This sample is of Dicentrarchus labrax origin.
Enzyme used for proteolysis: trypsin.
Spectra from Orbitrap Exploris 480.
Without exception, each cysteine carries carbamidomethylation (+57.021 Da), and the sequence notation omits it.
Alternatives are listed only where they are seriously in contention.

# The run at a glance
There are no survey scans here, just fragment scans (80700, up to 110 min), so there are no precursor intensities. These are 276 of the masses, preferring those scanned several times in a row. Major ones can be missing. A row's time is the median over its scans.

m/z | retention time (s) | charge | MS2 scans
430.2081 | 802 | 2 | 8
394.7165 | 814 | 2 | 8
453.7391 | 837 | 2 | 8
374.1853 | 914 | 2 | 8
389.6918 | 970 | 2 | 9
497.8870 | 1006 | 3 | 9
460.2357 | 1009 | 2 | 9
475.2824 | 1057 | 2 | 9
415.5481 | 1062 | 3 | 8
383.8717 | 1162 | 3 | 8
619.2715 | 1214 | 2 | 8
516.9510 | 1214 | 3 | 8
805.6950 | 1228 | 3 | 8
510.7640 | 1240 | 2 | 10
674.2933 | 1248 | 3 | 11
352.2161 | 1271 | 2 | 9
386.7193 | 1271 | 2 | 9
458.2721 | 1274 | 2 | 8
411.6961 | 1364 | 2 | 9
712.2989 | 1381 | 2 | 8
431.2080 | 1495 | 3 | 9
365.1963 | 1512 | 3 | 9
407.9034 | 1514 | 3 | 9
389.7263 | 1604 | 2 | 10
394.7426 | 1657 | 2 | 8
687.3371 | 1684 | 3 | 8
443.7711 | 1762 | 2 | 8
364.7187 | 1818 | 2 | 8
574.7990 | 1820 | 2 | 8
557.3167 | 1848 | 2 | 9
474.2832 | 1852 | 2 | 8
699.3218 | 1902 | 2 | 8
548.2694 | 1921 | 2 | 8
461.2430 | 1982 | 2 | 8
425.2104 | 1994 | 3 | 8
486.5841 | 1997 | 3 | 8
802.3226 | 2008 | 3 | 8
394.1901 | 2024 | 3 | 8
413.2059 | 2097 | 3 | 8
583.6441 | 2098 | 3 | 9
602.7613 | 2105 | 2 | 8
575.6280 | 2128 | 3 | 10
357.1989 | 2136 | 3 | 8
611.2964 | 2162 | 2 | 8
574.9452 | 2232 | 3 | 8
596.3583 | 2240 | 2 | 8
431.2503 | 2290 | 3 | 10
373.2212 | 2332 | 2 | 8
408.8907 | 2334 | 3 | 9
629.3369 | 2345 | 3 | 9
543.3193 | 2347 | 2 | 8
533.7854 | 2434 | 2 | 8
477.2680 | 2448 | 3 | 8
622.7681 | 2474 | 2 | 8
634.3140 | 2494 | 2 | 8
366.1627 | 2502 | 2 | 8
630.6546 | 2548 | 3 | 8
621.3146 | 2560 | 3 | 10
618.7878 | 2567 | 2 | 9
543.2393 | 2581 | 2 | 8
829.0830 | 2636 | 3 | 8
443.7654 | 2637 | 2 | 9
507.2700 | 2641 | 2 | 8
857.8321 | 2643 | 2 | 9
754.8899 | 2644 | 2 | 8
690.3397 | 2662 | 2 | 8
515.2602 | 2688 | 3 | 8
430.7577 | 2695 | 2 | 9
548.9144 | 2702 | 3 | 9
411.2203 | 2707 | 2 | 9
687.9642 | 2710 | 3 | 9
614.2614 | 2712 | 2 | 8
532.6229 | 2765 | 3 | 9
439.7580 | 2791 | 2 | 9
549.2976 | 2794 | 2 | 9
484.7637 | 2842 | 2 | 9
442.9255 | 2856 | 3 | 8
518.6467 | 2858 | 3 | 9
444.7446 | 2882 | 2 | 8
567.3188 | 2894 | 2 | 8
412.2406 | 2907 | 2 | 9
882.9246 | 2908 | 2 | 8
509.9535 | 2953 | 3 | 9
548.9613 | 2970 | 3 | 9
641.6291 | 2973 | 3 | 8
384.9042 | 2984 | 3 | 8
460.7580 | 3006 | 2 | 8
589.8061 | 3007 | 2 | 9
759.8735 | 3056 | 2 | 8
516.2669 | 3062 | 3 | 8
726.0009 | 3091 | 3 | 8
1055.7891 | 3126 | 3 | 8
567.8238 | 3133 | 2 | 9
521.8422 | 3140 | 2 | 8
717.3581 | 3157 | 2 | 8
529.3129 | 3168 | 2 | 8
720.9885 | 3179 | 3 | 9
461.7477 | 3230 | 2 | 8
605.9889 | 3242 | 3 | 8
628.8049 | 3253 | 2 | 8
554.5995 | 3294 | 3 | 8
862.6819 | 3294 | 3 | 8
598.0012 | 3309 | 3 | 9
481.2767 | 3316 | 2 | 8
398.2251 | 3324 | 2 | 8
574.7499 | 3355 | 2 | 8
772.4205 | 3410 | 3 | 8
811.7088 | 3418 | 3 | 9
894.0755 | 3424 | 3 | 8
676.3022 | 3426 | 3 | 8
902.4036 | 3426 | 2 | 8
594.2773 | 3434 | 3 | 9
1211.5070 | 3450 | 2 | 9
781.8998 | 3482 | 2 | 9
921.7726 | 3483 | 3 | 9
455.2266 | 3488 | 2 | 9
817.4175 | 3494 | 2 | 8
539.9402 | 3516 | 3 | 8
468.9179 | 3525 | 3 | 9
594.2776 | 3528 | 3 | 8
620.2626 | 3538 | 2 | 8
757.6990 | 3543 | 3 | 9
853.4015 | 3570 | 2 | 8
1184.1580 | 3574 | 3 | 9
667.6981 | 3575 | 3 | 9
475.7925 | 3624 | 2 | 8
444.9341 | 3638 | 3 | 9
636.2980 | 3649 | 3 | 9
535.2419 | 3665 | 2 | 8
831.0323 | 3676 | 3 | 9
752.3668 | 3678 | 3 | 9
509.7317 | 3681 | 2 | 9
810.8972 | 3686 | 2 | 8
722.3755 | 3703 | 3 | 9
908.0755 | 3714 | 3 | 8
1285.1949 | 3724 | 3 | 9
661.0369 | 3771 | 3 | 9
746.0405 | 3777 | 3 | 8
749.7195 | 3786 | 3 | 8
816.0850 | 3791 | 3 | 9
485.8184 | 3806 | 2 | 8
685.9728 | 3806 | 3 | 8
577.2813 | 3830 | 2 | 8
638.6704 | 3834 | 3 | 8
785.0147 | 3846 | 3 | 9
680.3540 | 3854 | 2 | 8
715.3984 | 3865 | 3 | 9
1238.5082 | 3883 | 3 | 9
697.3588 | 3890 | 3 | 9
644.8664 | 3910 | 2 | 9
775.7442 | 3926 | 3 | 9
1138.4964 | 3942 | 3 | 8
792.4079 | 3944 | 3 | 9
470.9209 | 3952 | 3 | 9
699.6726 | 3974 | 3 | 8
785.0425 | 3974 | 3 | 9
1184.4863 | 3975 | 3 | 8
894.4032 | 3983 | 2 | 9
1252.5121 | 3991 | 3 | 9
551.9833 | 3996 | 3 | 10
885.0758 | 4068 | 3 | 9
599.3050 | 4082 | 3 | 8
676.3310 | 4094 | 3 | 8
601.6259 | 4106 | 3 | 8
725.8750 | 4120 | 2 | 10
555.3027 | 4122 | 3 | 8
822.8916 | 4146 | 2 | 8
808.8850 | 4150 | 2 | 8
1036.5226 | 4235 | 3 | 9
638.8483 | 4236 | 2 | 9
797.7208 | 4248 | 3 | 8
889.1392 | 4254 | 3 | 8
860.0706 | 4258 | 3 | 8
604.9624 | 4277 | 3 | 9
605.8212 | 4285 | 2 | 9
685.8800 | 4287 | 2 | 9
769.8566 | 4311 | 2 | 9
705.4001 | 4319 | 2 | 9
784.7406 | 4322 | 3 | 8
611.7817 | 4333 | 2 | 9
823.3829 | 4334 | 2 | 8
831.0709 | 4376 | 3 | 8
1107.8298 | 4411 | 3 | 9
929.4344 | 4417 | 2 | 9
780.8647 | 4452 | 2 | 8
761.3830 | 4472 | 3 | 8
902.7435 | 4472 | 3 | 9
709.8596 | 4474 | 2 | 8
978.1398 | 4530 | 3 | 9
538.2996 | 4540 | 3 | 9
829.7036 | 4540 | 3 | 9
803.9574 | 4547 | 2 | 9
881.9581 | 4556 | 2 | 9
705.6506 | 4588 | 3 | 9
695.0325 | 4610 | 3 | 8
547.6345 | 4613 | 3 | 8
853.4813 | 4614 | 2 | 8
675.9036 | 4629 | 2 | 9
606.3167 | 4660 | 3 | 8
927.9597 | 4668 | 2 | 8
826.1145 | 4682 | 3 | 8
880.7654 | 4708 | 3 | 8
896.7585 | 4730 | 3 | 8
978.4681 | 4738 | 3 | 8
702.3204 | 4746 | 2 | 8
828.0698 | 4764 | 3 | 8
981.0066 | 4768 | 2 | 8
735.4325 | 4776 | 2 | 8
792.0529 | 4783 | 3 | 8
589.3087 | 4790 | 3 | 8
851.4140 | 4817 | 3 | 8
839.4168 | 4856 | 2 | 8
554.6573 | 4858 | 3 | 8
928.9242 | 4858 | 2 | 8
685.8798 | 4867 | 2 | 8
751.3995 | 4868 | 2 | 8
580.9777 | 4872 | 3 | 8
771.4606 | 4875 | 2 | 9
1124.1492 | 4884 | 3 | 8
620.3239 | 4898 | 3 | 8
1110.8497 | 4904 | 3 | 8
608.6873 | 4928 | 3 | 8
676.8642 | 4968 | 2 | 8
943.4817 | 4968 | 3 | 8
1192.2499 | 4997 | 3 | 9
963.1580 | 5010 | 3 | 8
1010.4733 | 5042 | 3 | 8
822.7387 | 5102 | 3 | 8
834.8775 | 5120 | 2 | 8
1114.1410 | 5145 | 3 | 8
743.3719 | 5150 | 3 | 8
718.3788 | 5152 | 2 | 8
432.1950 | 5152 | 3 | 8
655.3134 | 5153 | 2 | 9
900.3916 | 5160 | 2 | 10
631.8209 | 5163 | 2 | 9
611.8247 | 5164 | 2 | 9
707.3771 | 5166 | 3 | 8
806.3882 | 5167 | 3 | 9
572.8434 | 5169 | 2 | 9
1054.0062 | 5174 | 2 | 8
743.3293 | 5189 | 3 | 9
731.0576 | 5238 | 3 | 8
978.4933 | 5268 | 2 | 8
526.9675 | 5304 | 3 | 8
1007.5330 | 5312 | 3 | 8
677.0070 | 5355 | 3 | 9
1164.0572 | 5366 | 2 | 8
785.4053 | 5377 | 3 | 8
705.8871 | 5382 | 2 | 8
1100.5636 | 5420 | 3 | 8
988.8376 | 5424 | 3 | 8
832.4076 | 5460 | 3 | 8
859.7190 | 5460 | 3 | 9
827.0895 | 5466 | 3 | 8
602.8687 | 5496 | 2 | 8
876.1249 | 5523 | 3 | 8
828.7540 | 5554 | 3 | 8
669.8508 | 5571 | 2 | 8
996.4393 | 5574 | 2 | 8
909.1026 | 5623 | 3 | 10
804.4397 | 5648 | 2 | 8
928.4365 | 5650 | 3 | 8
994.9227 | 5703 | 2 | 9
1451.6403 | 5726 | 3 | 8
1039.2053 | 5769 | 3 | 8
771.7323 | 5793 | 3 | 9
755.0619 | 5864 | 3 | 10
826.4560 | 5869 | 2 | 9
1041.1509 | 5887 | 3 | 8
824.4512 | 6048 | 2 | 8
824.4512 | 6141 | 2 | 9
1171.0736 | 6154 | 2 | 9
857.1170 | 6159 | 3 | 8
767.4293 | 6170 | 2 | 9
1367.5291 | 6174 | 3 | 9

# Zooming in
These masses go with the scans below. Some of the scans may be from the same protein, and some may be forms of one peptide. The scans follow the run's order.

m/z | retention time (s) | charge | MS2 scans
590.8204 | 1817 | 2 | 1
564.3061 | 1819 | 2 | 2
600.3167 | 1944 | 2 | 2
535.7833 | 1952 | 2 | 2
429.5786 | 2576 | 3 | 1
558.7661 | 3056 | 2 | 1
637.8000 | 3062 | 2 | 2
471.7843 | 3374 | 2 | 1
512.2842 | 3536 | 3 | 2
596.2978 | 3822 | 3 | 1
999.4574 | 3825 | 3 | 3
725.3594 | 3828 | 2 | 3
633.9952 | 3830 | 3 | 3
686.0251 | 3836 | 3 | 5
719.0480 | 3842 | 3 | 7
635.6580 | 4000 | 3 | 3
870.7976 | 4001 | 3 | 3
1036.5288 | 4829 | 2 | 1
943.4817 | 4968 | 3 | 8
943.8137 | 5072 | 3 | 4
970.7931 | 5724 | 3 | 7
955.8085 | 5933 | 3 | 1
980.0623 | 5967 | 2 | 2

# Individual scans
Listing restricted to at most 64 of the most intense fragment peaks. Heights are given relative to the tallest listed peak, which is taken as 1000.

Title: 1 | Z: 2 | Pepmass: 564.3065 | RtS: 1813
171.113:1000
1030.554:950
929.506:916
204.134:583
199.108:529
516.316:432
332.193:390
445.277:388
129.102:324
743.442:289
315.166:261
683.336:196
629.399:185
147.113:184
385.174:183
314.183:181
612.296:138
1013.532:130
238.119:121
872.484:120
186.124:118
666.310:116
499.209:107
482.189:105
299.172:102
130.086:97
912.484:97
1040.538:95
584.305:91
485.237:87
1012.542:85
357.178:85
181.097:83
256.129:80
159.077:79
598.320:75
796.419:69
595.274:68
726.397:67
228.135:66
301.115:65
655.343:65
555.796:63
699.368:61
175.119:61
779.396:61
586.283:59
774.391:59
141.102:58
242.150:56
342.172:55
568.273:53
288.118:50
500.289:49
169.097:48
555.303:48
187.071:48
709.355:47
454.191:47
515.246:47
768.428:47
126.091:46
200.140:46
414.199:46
Ranked matches:
  PTGENLALQGK: almost certain, 99%
Fragment annotation: y1-H2O 129.102, y1-NH3 130.086, y1 147.113, int TG 159.077, a2 171.113, b2-H2O 181.097, y2-H2O 186.124, int GE 187.071, b2 199.108, y2 204.134, a3 228.135, b3-H2O 238.119, int LQ 242.150, b3 256.129, int TGE 288.118, int NLA 299.172, int GEN 301.115, y3-H2O 314.183, y3-NH3 315.166, y3 332.193, a4 357.178, b4 385.174, int GENL 414.199, y4 445.277, b5-NH3 482.189, y5 516.316, precursor-H2O^2+ 555.303, precursor-NH3^2+ 555.796, a6 584.305, b6-NH3 595.274, b6 612.296, y6 629.399, a7 655.343, b7-NH3 666.310, b7 683.336, y7 743.442, a8 768.428, b8-NH3 779.396, b8 796.419, y8 872.484, y9-NH3 912.484, y9 929.506, y10-H2O 1012.542, y10-NH3 1013.532, y10 1030.554

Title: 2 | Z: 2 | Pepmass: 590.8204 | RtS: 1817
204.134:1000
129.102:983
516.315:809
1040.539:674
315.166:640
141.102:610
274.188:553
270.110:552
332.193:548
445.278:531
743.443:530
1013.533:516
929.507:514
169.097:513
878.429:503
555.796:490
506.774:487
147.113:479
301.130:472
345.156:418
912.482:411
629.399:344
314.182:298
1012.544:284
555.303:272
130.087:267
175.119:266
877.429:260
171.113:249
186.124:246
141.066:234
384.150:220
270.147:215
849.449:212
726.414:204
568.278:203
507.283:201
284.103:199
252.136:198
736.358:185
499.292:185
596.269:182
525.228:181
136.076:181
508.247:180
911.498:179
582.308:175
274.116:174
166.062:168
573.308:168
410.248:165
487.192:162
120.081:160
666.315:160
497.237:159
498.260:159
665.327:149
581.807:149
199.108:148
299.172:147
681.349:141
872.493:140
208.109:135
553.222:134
Against scan 1, this peptide measures about 53.03 Da heavier. The peaks in common include scan 1's y2, y3, y4, y5, y6, y7, y8 and y9. Shifted by that mass: that scan's b2 to 252.136 (b3 here), b6 to 665.327 (b7 here), b7 to 736.358 (b8 here), b8 to 849.449 (b9 here).
Ranked matches:
  APT[Dehydrated]GENLALQGK: more likely than not, 80%
  APTGE[Dehydrated]NLALQGK: less likely, 5%
Fragment annotation, taking the likeliest candidate: y1-H2O 129.102, y1-NH3 130.087, int T[Dehydrated]G 141.066, a2 141.102, y1 147.113, b2 169.097, y2-H2O 186.124, y2 204.134, b3 252.136, int T[Dehydrated]GE 270.110, int NLA 299.172, y3-H2O 314.182, y3-NH3 315.166, y3 332.193, int T[Dehydrated]GEN 384.150, y4 445.278, y10-NH3^2+ 498.260, y5-NH3 499.292, y10^2+ 506.774, y5 516.315, y11^2+ 555.303, precursor-NH3^2+ 582.308, y6 629.399, b7 665.327, y7-NH3 726.414, b8 736.358, y7 743.443, b9 849.449, y8 872.493, y9-H2O 911.498, y9-NH3 912.482, y9 929.507, y10 1012.544

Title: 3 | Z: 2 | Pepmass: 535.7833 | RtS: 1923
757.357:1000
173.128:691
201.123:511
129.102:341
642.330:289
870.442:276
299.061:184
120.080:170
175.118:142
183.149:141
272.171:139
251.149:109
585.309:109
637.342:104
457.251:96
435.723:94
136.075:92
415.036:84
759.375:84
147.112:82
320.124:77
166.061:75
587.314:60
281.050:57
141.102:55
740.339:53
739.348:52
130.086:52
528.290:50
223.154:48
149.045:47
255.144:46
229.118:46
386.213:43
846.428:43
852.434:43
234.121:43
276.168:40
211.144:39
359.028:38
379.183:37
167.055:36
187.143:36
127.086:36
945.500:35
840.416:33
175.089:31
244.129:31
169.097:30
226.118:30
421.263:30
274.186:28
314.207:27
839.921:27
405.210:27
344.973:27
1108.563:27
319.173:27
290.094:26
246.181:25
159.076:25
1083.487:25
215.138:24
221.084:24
Ranked matches:
  SLLDGGAANPR: almost certain, 99%
Fragment annotation: a2 173.128, y1 175.118, b2 201.123, int LD 229.118, y2-NH3 255.144, y2 272.171, b3 314.207, y8^2+ 379.183, y3 386.213, y9^2+ 435.723, y4 457.251, y5 528.290, y6 585.309, y7 642.330, y8-H2O 739.348, y8 757.357, y9-H2O 852.434, y9 870.442

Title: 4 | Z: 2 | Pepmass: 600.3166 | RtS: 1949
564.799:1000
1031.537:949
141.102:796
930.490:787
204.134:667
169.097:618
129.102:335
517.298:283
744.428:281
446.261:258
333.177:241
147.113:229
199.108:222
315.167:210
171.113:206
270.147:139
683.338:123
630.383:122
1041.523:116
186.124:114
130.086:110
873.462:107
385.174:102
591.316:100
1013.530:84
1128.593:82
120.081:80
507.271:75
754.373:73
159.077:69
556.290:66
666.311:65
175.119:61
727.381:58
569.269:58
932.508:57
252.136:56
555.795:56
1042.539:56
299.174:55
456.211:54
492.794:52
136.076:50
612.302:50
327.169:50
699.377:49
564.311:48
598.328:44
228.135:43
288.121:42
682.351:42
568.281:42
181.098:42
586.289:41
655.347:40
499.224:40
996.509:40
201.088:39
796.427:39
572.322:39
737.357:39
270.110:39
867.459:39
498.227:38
Relative to scan 1, the neutral mass is about 72.02 Da heavier. Recurring here: scan 1's y1 and y2. Moved by the same mass: scan 1's y4 to 517.298 (y5 here).
Ranked matches:
  APTGENLALQ[Deamidated]GK: almost certain, 99%
Fragment annotation: y1-H2O 129.102, y1-NH3 130.086, a2 141.102, y1 147.113, int TG 159.077, b2 169.097, int PT-CO 171.113, int PT-H2O 181.098, y2-H2O 186.124, int PT 199.108, y2 204.134, int NL 228.135, b3-H2O 252.136, int TGE-H2O 270.110, b3 270.147, int TGE 288.121, a4 299.174, y3-H2O 315.167, b4 327.169, y3 333.177, int PTGE 385.174, y4 446.261, b5 456.211, y10-H2O^2+ 507.271, y5 517.298, y11-H2O^2+ 555.795, y11-NH3^2+ 556.290, y11^2+ 564.799, precursor-H2O^2+ 591.316, int PTGENL 612.302, y6 630.383, b7-NH3 666.311, b7 683.338, y7 744.428, b8 754.373, b9 867.459, y8 873.462, y9 930.490, b10 996.509, y10-H2O 1013.530, y10 1031.537, y11 1128.593

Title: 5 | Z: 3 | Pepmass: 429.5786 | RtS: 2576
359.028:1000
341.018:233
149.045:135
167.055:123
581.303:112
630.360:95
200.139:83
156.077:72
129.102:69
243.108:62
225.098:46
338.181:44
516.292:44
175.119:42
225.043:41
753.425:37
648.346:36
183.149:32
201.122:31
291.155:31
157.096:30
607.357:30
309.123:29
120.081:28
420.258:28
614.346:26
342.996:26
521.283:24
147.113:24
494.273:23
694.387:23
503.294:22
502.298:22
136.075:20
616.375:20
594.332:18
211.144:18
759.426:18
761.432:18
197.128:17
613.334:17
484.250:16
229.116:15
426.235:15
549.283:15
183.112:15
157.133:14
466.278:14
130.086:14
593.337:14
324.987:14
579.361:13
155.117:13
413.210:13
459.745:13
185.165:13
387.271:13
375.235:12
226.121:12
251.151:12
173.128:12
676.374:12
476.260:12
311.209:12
Ranked matches:
  VGVISHIPAGISH: almost certain, 99%
Fragment annotation: a2 129.102, y1 156.077, b2 157.096, y2-H2O 225.098, int PAG 226.121, y2 243.108, y6^2+ 291.155, y3-H2O 338.181, y4 413.210, int PAGIS 426.235, y9^2+ 459.745, b10^2+ 466.278, y5 484.250, y10^2+ 516.292, y6 581.303, b6 593.337, y12^2+ 594.332, y7-H2O 676.374, y7 694.387

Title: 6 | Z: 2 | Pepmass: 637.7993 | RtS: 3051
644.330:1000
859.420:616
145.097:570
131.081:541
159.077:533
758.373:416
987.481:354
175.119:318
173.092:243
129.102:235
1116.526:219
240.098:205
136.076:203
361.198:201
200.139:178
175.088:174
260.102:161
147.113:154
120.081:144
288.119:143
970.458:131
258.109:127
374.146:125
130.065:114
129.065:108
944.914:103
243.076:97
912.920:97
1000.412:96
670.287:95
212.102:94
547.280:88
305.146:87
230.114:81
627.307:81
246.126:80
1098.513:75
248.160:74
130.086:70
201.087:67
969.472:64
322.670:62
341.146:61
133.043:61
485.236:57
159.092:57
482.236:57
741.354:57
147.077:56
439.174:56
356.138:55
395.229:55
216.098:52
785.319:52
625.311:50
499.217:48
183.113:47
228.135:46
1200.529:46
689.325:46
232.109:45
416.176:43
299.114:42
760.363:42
Ranked matches:
  SAEQTNPWWR: almost certain, 99%
Fragment annotation: a2 131.081, b2 159.077, W immonium 159.092, int AE-CO 173.092, y1 175.119, int AE 201.087, int NP 212.102, int TN 216.098, int QT 230.114, int EQ-H2O 240.098, int EQ 258.109, b3 288.119, y2 361.198, b4 416.176, y7-H2O^2+ 485.236, b5-H2O 499.217, y3 547.280, y4-NH3 627.307, y4 644.330, y5 758.373, y6 859.420, y7-H2O 969.472, y7-NH3 970.458, y7 987.481, y8-H2O 1098.513, y8 1116.526

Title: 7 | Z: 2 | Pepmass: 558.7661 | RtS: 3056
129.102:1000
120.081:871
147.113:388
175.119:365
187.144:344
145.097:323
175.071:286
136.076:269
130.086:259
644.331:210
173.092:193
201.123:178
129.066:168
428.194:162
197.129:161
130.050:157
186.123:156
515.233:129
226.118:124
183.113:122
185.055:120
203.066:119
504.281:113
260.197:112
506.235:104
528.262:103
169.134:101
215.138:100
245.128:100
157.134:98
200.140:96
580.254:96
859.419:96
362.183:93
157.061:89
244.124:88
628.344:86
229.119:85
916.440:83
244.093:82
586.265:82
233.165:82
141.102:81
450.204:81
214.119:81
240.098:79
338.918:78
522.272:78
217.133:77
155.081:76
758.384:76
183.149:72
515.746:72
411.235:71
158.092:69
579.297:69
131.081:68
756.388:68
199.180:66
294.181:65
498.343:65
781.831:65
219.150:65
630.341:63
Relative to scan 6, this peptide measures about 158.07 Da lighter. The peaks in common include that scan's y1, y4, y5 and y6.
Ranked matches:
  EQTNPWWR: more likely than not, 80%
  something unlisted: less likely, 20%
Fragment annotation: y1-NH3 158.092, y1 175.119, b2-H2O 240.098, y4 644.331, y5 758.384, y6 859.419

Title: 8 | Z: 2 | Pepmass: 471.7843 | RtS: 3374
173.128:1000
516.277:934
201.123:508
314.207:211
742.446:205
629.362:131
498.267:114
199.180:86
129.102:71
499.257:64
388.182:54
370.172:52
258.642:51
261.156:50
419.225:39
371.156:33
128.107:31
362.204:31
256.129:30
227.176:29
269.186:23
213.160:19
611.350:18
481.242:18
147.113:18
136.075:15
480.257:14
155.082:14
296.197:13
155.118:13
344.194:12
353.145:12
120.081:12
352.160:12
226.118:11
Ranked matches:
  TVLIPGTNK: almost certain, 99%
Fragment annotation: y1-H2O 129.102, y1 147.113, int PG 155.082, a2 173.128, int LI-CO 199.180, b2 201.123, int VL 213.160, int LI 227.176, int PGT 256.129, y5^2+ 258.642, y2 261.156, b3-H2O 296.197, b3 314.207, y3-H2O 344.194, y3 362.204, int PGTN 370.172, y4 419.225, y5-H2O 498.267, y5 516.277, y6-H2O 611.350, y6 629.362, y7 742.446

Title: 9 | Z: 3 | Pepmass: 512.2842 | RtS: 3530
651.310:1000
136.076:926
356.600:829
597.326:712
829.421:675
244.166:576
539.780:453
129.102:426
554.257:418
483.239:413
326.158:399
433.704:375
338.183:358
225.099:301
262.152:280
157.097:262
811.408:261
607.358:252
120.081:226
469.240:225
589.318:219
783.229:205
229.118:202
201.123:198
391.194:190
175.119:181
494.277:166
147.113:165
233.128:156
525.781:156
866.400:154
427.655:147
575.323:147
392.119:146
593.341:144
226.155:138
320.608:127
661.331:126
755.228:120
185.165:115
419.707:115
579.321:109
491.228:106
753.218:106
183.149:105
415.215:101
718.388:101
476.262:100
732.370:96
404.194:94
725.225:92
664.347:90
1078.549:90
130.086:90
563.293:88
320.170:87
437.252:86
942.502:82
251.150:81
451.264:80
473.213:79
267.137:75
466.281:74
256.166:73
Compared with scan 5, this peptide measures about 248.12 Da heavier. The peaks in common include that scan's b2 and b6. Shifted by that mass: scan 5's y1 to 404.194 (y3 here), y2 to 491.228 (y4 here), y4 to 661.331 (y6 here), y5 to 732.370 (y7 here), y6 to 829.421 (y8 here).
Ranked matches:
  VGVISHIPAGISHTF: almost certain, 99%
Fragment annotation: F immonium 120.081, a2 129.102, b2 157.097, b3 256.166, y2 267.137, int ISH-H2O 320.170, int ISH 338.183, y3 404.194, y8^2+ 415.215, int VISH 437.252, int ISHI 451.264, y4-H2O 473.213, y4 491.228, int PAGISH 563.293, b6 593.341, y6 661.331, y14^2+ 718.388, y7 732.370, y8-H2O 811.408, y8 829.421, y9 942.502

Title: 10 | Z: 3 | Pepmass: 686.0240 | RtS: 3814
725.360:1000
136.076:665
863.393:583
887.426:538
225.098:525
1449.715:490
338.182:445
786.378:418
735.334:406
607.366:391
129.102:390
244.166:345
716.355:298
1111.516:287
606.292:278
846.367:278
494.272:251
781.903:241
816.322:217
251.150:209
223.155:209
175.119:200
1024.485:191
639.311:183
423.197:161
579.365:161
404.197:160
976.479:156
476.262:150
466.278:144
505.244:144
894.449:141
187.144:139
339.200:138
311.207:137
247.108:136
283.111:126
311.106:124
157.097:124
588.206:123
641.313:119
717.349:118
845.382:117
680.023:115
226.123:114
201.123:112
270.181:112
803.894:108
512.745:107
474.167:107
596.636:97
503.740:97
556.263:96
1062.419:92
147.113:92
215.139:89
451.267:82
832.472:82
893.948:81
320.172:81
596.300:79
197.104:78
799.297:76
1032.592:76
Ranked matches:
  GVISHIPAGISHTFSFTER: almost certain, 99%
Fragment annotation: a2 129.102, b2 157.097, y1 175.119, int SH-CO 197.104, int IS 201.123, int HI-CO 223.155, int SH 225.098, int HI 251.150, b3 270.181, int ISH-H2O 320.172, int ISH 338.182, b4-H2O 339.200, int ISHI 451.267, a5 466.278, b5-H2O 476.262, b5 494.272, y8-H2O^2+ 503.740, y8^2+ 512.745, y9^2+ 556.263, y16^3+ 596.300, y16^3+ M+1 596.636, y5 639.311, y11^2+ 641.313, precursor-H2O^3+ 680.023, y13-H2O^2+ 716.355, y13^2+ 725.360, y14^2+ 781.903, y6 786.378, b9 832.472, y7 887.426, y16^2+ 893.948, y16^2+ M+1 894.449, y8 1024.485, b11 1032.592, y9 1111.516, y13 1449.715

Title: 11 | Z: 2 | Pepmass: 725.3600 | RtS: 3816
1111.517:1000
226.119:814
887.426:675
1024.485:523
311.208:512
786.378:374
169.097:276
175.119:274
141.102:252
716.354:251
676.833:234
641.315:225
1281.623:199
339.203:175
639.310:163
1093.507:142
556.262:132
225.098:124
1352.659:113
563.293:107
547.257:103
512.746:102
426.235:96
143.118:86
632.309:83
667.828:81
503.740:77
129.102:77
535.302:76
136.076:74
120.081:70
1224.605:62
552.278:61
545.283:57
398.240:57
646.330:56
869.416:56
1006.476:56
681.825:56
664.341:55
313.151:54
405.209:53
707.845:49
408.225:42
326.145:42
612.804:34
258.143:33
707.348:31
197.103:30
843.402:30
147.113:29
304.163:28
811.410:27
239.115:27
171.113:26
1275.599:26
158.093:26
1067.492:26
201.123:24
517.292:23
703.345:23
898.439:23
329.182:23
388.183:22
Relative to scan 10, the neutral mass is about 606.34 Da lighter. Recurring here: scan 10's y5, y6, y7, y8, y8^2+, y9, y9^2+ and y11^2+.
Ranked matches:
  PAGISHTFSFTER: almost certain, 99%
Fragment annotation: F immonium 120.081, a2 141.102, int GI-CO 143.118, y1-NH3 158.093, b2 169.097, int GI 171.113, y1 175.119, int SH-CO 197.103, int IS 201.123, int SH 225.098, b3 226.119, int HT 239.115, int GIS 258.143, y2 304.163, a4 311.208, int SHT 326.145, int AGIS 329.182, b4 339.203, y3-NH3 388.183, a5 398.240, y3 405.209, b5-H2O 408.225, b5 426.235, y8-H2O^2+ 503.740, y8^2+ 512.746, a6 535.302, b6-H2O 545.283, y9-H2O^2+ 547.257, y4 552.278, y9^2+ 556.262, b6 563.293, y10^2+ 612.804, y11-H2O^2+ 632.309, y5 639.310, y11^2+ 641.315, b7-H2O 646.330, b7 664.341, y12-H2O^2+ 667.828, y12^2+ 676.833, precursor-H2O^2+ 716.354, y6 786.378, b8 811.410, y7-H2O 869.416, y7 887.426, b9 898.439, y8-H2O 1006.476, y8 1024.485, y9-H2O 1093.507, y9 1111.517, y10 1224.605, b12 1275.599, y11 1281.623, y12 1352.659

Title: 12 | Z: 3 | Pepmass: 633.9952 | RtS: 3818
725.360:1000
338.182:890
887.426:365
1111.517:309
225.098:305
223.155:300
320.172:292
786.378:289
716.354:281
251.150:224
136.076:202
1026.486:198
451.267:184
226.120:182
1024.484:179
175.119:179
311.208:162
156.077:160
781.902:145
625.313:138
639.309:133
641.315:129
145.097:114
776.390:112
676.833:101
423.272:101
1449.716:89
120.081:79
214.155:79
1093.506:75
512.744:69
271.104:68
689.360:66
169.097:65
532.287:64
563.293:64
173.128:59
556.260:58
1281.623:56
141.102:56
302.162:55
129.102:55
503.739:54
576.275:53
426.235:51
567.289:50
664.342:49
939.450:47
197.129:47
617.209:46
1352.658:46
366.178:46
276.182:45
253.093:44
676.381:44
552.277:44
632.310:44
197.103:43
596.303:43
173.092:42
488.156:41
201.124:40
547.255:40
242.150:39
Relative to scan 10, the neutral mass is about 156.09 Da lighter. The peaks in common include that scan's y8^2+, y9, y9^2+, y11^2+, y13, y13^2+, y14^2+ and y16^3+. Shifted by that mass: that scan's b5 to 338.182 (b3 here), b9 to 676.381 (b7 here).
Ranked matches:
  ISHIPAGISHTFSFTER: almost certain, 99%
Fragment annotation: F immonium 120.081, int PA-CO 141.102, int PA 169.097, a2 173.128, y1 175.119, int SH-CO 197.103, b2 201.124, int HI-CO 223.155, int SH 225.098, int PAG 226.120, int AGI 242.150, int HI 251.150, b3-H2O 320.172, b3 338.182, a4 423.272, int PAGIS 426.235, b4 451.267, y8-H2O^2+ 503.739, y8^2+ 512.744, y9-H2O^2+ 547.255, y4 552.277, y9^2+ 556.260, int PAGISH 563.293, y15^3+ 567.289, y16^3+ 596.303, y11-H2O^2+ 632.310, y5 639.309, y11^2+ 641.315, b7 676.381, y12^2+ 676.833, y13-H2O^2+ 716.354, y13^2+ 725.360, y14^2+ 781.902, y6 786.378, y7 887.426, y8 1024.484, y9-H2O 1093.506, y9 1111.517, y11 1281.623, y12 1352.658, y13 1449.716

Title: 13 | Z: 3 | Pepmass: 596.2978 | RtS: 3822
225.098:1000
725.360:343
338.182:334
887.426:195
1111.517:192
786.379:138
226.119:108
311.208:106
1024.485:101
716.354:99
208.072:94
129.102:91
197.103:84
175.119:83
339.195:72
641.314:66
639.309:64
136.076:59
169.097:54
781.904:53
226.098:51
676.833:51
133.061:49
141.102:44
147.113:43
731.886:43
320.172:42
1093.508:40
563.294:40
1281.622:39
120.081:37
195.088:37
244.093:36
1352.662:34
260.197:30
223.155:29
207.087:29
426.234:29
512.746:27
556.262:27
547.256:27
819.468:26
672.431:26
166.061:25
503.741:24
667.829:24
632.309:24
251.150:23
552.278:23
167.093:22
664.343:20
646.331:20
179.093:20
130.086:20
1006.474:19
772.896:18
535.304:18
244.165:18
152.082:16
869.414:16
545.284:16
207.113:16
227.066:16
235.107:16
Compared with scan 12, the neutral mass is about 113.09 Da lighter. Shared peaks include that scan's y9, y9^2+, y11, y11^2+, y12, y12^2+, y13^2+ and y14^2+. Moved by the same mass: scan 12's b4 to 338.182 (b3 here), b7 to 563.294 (b6 here).
Ranked matches:
  SHIPAGISHTFSFTER: almost certain, 99%
Fragment annotation: F immonium 120.081, int PA-CO 141.102, int PA 169.097, y1 175.119, a2 197.103, b2-H2O 207.087, int FS-CO 207.113, int HI-CO 223.155, b2 225.098, int PAG 226.119, int FS 235.107, int HI 251.150, b3-H2O 320.172, b3 338.182, int PAGIS 426.234, y8-H2O^2+ 503.741, y8^2+ 512.746, b6-H2O 545.284, y9-H2O^2+ 547.256, y4 552.278, y9^2+ 556.262, b6 563.294, y11-H2O^2+ 632.309, y5 639.309, y11^2+ 641.314, y12-H2O^2+ 667.829, y12^2+ 676.833, y13-H2O^2+ 716.354, y13^2+ 725.360, y14-H2O^2+ 772.896, y14^2+ 781.904, y6 786.379, y7-H2O 869.414, y7 887.426, y8-H2O 1006.474, y8 1024.485, y9-H2O 1093.508, y9 1111.517, y11 1281.622, y12 1352.662

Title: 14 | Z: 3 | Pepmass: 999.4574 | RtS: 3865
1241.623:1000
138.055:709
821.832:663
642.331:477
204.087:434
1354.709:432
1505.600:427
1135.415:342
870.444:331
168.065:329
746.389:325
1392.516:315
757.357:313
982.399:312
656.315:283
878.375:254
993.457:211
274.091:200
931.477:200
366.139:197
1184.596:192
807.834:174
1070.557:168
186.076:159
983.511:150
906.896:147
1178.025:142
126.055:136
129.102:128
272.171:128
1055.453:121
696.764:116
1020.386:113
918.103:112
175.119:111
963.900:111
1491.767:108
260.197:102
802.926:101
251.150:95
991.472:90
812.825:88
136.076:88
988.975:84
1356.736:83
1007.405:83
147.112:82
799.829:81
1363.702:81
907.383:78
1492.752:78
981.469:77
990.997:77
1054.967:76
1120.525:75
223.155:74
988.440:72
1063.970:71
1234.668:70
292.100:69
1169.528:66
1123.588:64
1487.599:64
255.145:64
Relative to scan 3, this peptide measures about 1925.80 Da heavier. Shared peaks include that scan's y1, y2, y7, y8 and y9.
Ranked matches:
  EDCCADRLN[Deamidated]GAEIHIGNSLLDGGAANPR: almost certain, 99%
Fragment annotation: y1 175.119, int IH-CO 223.155, int IH 251.150, y2-NH3 255.145, y2 272.171, y7 642.331, b12^2+ 696.764, y15^2+ 746.389, y8 757.357, y16^2+ 802.926, b14-H2O^2+ 812.825, b14^2+ 821.832, y9 870.444, b15^2+ 878.375, b16^2+ 906.896, y26^3+ 918.103, y19^2+ 931.477, b17^2+ 963.900, precursor-H2O^3+ 993.457, b8 1020.386, b19-H2O^2+ 1054.967, b19-NH3^2+ 1055.453, b19^2+ 1063.970, y11 1070.557, y22^2+ 1123.588, b9 1135.415, b21^2+ 1178.025, y12 1184.596, y13 1241.623, y14 1354.709, b12 1392.516, b13-H2O 1487.599, y15 1491.767, b13 1505.600

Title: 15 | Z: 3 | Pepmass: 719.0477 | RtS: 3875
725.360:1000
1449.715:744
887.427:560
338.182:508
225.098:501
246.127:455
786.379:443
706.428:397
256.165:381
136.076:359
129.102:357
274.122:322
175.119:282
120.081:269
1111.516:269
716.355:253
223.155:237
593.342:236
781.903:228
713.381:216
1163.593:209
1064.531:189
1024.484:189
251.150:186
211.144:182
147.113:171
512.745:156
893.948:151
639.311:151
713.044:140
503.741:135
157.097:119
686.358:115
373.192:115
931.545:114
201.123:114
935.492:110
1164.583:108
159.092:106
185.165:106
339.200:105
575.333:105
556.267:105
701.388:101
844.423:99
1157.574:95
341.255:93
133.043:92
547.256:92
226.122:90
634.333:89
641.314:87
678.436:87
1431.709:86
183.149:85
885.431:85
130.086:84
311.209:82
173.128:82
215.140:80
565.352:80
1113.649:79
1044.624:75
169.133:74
Against scan 10, this peptide measures about 99.07 Da heavier. Recurring here: that scan's y8^2+, y9, y9^2+, y11^2+, y13, y13^2+, y14^2+ and y16^2+. Shifted by that mass: that scan's b2 to 256.165 (b3 here), b5 to 593.342 (b6 here), b9 to 931.545 (b10 here).
Ranked matches:
  VGVISHIPAGISHTFSFTER: almost certain, 99%
Fragment annotation: F immonium 120.081, a2 129.102, b2 157.097, int IS-CO 173.128, y1 175.119, int IP-CO 183.149, int IS 201.123, int IP 211.144, int HI-CO 223.155, int SH 225.098, int HI 251.150, b3 256.165, int ISH 338.182, y8-H2O^2+ 503.741, y8^2+ 512.745, y9-H2O^2+ 547.256, y9^2+ 556.267, b6-H2O 575.333, b6 593.342, y5 639.311, y11^2+ 641.314, b7 706.428, precursor-H2O^3+ 713.044, precursor-NH3^3+ 713.381, y13-H2O^2+ 716.355, y13^2+ 725.360, y14^2+ 781.903, y6 786.379, y16-NH3^2+ 885.431, y7 887.427, y16^2+ 893.948, b10 931.545, y8 1024.484, b11 1044.624, y9 1111.516, b12-H2O 1113.649, y13-H2O 1431.709, y13 1449.715

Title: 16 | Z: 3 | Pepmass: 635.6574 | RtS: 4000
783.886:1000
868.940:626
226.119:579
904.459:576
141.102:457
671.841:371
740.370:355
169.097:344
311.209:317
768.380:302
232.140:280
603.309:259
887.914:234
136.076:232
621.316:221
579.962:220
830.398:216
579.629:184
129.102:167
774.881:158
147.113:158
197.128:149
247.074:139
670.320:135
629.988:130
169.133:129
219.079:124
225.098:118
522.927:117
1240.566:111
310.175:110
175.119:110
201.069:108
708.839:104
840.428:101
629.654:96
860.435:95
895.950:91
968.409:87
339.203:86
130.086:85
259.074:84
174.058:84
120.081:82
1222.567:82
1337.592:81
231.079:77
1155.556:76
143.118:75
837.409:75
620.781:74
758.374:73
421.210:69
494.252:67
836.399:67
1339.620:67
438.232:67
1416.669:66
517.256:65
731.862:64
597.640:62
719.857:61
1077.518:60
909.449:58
Compared with scan 11, the neutral mass is about 455.24 Da heavier. Shared peaks include that scan's b2, b3, b4 and y1. Moved by the same mass, divided by the ion's charge: that scan's y8^2+ to 740.370 (y12^2+ here), y9^2+ to 783.886 (y13^2+ here), y10^2+ to 840.428 (y14^2+ here), y11^2+ to 868.940 (y15^2+ here), y12^2+ to 904.459 (y16^2+ here).
Ranked matches:
  PAGISHTFSFTERLEGR: almost certain, 99%
Fragment annotation: F immonium 120.081, a2 141.102, b2 169.097, y1 175.119, int SH 225.098, b3 226.119, y2 232.140, a4 311.209, b4 339.203, y15^3+ 579.629, y15^3+ M+1 579.962, y16^3+ 603.309, y10^2+ 621.316, precursor-H2O^3+ 629.654, precursor-NH3^3+ 629.988, y11^2+ 671.841, y12-NH3^2+ 731.862, y12^2+ 740.370, y13-H2O^2+ 774.881, y13^2+ 783.886, y14^2+ 840.428, y15^2+ 868.940, y16-NH3^2+ 895.950, y16^2+ 904.459

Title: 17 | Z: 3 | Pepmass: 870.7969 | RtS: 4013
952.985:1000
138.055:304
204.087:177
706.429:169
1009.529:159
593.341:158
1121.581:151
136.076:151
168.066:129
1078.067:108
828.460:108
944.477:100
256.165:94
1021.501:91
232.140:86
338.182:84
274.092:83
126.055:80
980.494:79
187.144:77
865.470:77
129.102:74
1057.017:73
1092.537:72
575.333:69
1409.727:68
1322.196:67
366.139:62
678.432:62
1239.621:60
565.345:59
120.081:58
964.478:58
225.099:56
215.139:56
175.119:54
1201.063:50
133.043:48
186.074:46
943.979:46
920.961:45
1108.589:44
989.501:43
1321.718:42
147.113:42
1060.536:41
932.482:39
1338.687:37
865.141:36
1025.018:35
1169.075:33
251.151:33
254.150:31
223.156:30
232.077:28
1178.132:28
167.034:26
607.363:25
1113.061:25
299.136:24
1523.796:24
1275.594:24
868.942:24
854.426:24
Against scan 15, the neutral mass is about 455.25 Da heavier. Shared peaks include that scan's b3, b6, b7 and y1. Shifted by that mass, divided by the ion's charge: scan 15's y11^2+ to 868.942 (y15^2+ here), y13^2+ to 952.985 (y17^2+ here), y14^2+ to 1009.529 (y18^2+ here), y16^2+ to 1121.581 (y20^2+ here).
Ranked matches:
  VGVISHIPAGISHTFSFTERLEGR: highly likely, 90%
Fragment annotation: F immonium 120.081, a2 129.102, y1 175.119, int HI-CO 223.156, int SH 225.099, y2 232.140, int HI 251.151, b3 256.165, int ISH 338.182, a6 565.345, b6-H2O 575.333, b6 593.341, a7 678.432, b7 706.429, y15^2+ 868.942, y17-H2O^2+ 943.979, y17-NH3^2+ 944.477, y17^2+ 952.985, y18^2+ 1009.529, b20-NH3^2+ 1060.536, y19^2+ 1078.067, y20-NH3^2+ 1113.061, y20^2+ 1121.581, y21^2+ 1178.132

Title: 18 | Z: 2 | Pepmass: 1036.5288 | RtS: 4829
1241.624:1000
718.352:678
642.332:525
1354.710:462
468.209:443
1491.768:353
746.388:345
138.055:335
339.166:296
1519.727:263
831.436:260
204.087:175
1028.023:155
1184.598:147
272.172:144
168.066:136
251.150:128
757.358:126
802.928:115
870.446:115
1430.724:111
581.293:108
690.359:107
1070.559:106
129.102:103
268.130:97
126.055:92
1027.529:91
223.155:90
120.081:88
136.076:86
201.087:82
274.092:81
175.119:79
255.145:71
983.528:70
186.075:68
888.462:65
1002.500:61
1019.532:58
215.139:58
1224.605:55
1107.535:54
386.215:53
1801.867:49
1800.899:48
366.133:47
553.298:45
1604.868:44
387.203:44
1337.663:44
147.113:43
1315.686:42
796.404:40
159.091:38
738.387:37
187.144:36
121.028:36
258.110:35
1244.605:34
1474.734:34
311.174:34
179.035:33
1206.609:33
Compared with scan 3, this peptide measures about 1001.49 Da heavier. Recurring here: scan 3's y1, y2, y3, y7, y8 and y9.
Ranked matches:
  LN[Ammonia-loss]GAEIHIGNSLLDGGAANPR: more likely than not, 70%
  something unlisted: less likely, 30%
Fragment annotation: y1 175.119, int AE 201.087, int IH-CO 223.155, int IH 251.150, y2-NH3 255.145, int GAE 258.110, b3 268.130, y2 272.172, a4 311.174, b4 339.166, y3 386.215, b5 468.209, a6 553.298, b6 581.293, y7 642.332, a7 690.359, b7 718.352, y15^2+ 746.388, y8 757.358, y16^2+ 802.928, b8 831.436, y9 870.446, b9 888.462, y10 983.528, b10 1002.500, precursor-H2O^2+ 1027.529, precursor-NH3^2+ 1028.023, y11 1070.559, y12 1184.598, y13-NH3 1224.605, y13 1241.624, y14 1354.710, b14 1430.724, y15-NH3 1474.734, y15 1491.768, b19 1800.899

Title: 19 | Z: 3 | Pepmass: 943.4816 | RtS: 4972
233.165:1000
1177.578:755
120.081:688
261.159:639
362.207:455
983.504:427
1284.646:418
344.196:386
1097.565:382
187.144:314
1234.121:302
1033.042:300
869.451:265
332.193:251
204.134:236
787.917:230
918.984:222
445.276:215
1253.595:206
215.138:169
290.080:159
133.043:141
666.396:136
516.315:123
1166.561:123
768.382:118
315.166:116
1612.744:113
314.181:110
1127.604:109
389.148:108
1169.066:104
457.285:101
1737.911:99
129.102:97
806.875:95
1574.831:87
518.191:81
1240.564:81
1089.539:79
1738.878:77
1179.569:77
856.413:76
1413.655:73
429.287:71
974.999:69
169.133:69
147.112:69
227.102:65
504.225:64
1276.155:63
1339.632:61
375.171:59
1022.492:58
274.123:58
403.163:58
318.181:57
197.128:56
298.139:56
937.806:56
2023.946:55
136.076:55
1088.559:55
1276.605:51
Against scan 1, the neutral mass is about 1700.82 Da heavier. Shared peaks include scan 1's y1, y2, y3, y4 and y5.
Ranked matches:
  FLTLCEVEVYGYRAPTGENLALQGK: almost certain, 99%
Fragment annotation: F immonium 120.081, y1-H2O 129.102, C(cam) immonium 133.043, Y immonium 136.076, y1 147.112, int LT-CO 187.144, int LT-H2O 197.128, y2 204.134, int LT 215.138, a2 233.165, b2 261.159, int LC 274.123, int CE 290.080, y3-H2O 314.181, y3-NH3 315.166, y3 332.193, b3-H2O 344.196, b3 362.207, int TLC 375.171, int CEV 389.148, int LCE 403.163, y4 445.276, b4-H2O 457.285, y5 516.315, int CEVE 518.191, y15^2+ 787.917, y16^2+ 869.451, y17^2+ 918.984, precursor-NH3^3+ 937.806, y18-NH3^2+ 974.999, y18^2+ 983.504, y19^2+ 1033.042, y20-H2O^2+ 1088.559, y20^2+ 1097.565, y11 1127.604, y21-NH3^2+ 1169.066, y21^2+ 1177.578, y22^2+ 1234.121, y23^2+ 1284.646, y15 1574.831

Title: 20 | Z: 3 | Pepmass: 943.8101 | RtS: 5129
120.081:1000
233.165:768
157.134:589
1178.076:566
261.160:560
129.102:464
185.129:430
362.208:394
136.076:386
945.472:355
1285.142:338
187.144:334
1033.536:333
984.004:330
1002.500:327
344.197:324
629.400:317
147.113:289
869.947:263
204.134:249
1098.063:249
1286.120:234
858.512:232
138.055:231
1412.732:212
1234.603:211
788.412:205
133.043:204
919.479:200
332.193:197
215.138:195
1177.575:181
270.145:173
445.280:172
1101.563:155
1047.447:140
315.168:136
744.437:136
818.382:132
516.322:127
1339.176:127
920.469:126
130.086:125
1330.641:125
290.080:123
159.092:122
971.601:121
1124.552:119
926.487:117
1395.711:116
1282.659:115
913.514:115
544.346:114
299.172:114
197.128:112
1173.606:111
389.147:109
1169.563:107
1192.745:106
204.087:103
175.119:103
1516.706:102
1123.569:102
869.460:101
Against scan 19, the neutral mass is about 0.99 Da heavier. Shared peaks include that scan's b2, b3, y1, y2, y3, y4 and y5. Moved by the same mass, divided by the ion's charge: scan 19's y15^2+ to 788.412, y16^2+ to 869.947, y17^2+ to 919.479, y18^2+ to 984.004, y19^2+ to 1033.536.
Ranked matches:
  FLTLCEVEVYGYRAPTGEN[Deamidated]LALQGK: almost certain, 98%
Fragment annotation: F immonium 120.081, y1-H2O 129.102, y1-NH3 130.086, C(cam) immonium 133.043, Y immonium 136.076, y1 147.113, int LA-CO 157.134, int LA 185.129, int LT-CO 187.144, int LT-H2O 197.128, y2 204.134, int LT 215.138, a2 233.165, b2 261.160, int APT 270.145, int CE 290.080, int LQG 299.172, y3-NH3 315.168, y3 332.193, b3-H2O 344.197, b3 362.208, y4 445.280, y5 516.322, y6 629.400, y7 744.437, y15^2+ 788.412, y16^2+ 869.947, y17^2+ 919.479, y18^2+ 984.004, y19^2+ 1033.536, y20^2+ 1098.063, y21-NH3^2+ 1169.563, y21^2+ 1178.076, y22^2+ 1234.603, y23^2+ 1285.142

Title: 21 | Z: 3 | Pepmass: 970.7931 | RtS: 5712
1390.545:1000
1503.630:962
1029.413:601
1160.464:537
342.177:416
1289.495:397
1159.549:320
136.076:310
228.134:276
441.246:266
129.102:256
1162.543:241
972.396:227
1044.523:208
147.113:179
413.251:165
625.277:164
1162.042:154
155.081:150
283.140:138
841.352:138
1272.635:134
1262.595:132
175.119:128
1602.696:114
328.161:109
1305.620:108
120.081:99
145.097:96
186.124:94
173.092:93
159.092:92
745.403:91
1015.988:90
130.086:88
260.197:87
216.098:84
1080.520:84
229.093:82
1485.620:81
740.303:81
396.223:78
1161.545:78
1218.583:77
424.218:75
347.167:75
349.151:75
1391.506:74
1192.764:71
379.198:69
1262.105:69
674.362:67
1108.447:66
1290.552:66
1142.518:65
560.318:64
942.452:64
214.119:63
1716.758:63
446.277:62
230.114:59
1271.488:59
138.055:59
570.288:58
Ranked matches: unknown

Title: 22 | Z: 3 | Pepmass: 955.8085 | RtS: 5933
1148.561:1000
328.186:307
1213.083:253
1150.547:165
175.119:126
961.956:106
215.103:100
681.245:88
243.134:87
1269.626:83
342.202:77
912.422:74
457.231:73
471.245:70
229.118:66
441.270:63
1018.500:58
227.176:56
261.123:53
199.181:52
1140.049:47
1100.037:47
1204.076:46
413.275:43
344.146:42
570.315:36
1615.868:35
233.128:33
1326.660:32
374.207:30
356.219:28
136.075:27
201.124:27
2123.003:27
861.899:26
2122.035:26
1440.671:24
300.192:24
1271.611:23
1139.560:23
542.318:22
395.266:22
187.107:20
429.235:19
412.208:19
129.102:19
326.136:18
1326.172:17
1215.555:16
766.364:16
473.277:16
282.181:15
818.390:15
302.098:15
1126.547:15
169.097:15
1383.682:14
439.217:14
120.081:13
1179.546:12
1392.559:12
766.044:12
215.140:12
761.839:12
Ranked matches:
  VDLLEPYIVTSIIITNREDCCADR: almost certain, 99%
Fragment annotation: Y immonium 136.075, y1 175.119, a2 187.107, int LL-CO 199.181, int VT 201.124, b2 215.103, int IT 215.140, int LL 227.176, int DL 229.118, int PY-CO 233.128, int LE 243.134, int PY 261.123, a3 300.192, b3 328.186, int DLL 342.202, int LLE 356.219, int PYI 374.207, a4 413.275, b4 441.270, int DLLE 471.245, int PYIV 473.277, a5 542.318, b5 570.315, y5 681.245, y12^2+ 761.839, y13^2+ 818.390, y14^2+ 861.899, y15^2+ 912.422, y16^2+ 961.956, y17^2+ 1018.500, y18^2+ 1100.037, y19-H2O^2+ 1139.560, y19-NH3^2+ 1140.049, y19^2+ 1148.561, y20-H2O^2+ 1204.076, y20^2+ 1213.083, y21^2+ 1269.626, y22^2+ 1326.172, y23^2+ 1383.682, y11-NH3 1392.559

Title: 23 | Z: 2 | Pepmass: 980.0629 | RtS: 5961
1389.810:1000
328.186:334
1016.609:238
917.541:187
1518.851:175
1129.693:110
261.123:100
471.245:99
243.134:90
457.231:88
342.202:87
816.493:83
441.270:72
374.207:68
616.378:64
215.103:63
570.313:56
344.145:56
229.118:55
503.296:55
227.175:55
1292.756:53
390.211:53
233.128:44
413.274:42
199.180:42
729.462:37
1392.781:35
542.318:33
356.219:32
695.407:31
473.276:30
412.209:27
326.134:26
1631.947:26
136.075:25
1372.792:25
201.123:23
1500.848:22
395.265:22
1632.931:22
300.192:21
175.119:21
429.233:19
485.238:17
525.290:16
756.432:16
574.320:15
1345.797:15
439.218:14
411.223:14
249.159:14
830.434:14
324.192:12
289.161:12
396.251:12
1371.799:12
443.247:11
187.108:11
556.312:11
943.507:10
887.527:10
Compared with scan 22, this peptide measures about 906.29 Da lighter. Recurring here: scan 22's b2, b3, b4, b5 and y1. Moved by the same mass, divided by the ion's charge: that scan's y19^2+ to 695.407 (y12^2+ here).
Ranked matches:
  VDLLEPYIVTSIIITNR: almost certain, 99%
Fragment annotation: Y immonium 136.075, y1 175.119, a2 187.108, int LL-CO 199.180, int VT 201.123, b2 215.103, int LL 227.175, int DL 229.118, int PY-CO 233.128, int LE 243.134, int PY 261.123, y2 289.161, a3 300.192, b3 328.186, int DLL 342.202, int LLE 356.219, int PYI 374.207, y3 390.211, a4 413.274, b4 441.270, int DLLE 471.245, int PYIV 473.276, y4 503.296, a5 542.318, b5 570.313, int PYIVT 574.320, y5 616.378, y12^2+ 695.407, y6 729.462, y7 816.493, b7 830.434, y8 917.541, b8 943.507, y9 1016.609, y10 1129.693, y11 1292.756, y12-H2O 1371.799, y12-NH3 1372.792, y12 1389.810, y13-H2O 1500.848, y13 1518.851, y14 1631.947

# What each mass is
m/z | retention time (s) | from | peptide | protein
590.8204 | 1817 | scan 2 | APT[Dehydrated]GENLALQGK (site uncertain) | Fucose binding lectin (B5AXH0)
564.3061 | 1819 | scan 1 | PTGENLALQGK | Fucose binding lectin (B5AXH0)
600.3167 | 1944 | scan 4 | APTGENLALQ[Deamidated]GK | Fucose binding lectin (B5AXH0)
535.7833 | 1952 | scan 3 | SLLDGGAANPR | Fucose binding lectin (B5AXH0)
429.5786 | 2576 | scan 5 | VGVISHIPAGISH | Fucose binding lectin (B5AXH0)
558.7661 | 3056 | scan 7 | EQTNPWWR (uncertain) | Fucose binding lectin (B5AXH0), if the peptide is right
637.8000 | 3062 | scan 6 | SAEQTNPWWR | Fucose binding lectin (B5AXH0)
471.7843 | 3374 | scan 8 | TVLIPGTNK | Fucose binding lectin (B5AXH0)
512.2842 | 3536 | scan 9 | VGVISHIPAGISHTF | Fucose binding lectin (B5AXH0)
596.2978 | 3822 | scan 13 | SHIPAGISHTFSFTER | Fucose binding lectin (B5AXH0)
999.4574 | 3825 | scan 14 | EDCCADRLN[Deamidated]GAEIHIGNSLLDGGAANPR | Fucose binding lectin (B5AXH0)
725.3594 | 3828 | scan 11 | PAGISHTFSFTER | Fucose binding lectin (B5AXH0)
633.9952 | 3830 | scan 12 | ISHIPAGISHTFSFTER | Fucose binding lectin (B5AXH0)
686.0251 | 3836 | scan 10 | GVISHIPAGISHTFSFTER | Fucose binding lectin (B5AXH0)
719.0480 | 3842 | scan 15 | VGVISHIPAGISHTFSFTER | Fucose binding lectin (B5AXH0)
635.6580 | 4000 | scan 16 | PAGISHTFSFTERLEGR | Fucose binding lectin (B5AXH0)
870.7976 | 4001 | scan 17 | VGVISHIPAGISHTFSFTERLEGR | Fucose binding lectin (B5AXH0)
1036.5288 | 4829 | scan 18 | LN[Ammonia-loss]GAEIHIGNSLLDGGAANPR (uncertain) | Fucose binding lectin (B5AXH0), if the peptide is right
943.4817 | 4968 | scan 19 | FLTLCEVEVYGYRAPTGENLALQGK | Fucose binding lectin (B5AXH0)
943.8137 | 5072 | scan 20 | FLTLCEVEVYGYRAPTGEN[Deamidated]LALQGK | Fucose binding lectin (B5AXH0)
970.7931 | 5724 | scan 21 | no label | -
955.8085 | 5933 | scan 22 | VDLLEPYIVTSIIITNREDCCADR | Fucose binding lectin (B5AXH0)
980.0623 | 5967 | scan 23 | VDLLEPYIVTSIIITNR | Fucose binding lectin (B5AXH0)

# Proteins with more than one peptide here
- Scans 1, 2, 3, 4, 5, 6, 8, 9, 10, 11, 12, 13, 14, 15, 16, 17, 19, 20, 22 and 23: 18 peptides of Fucose binding lectin (B5AXH0). These scans cover residues 63-141 and 144-177 of its 311 residues. Scans 7 and 18 may belong here too.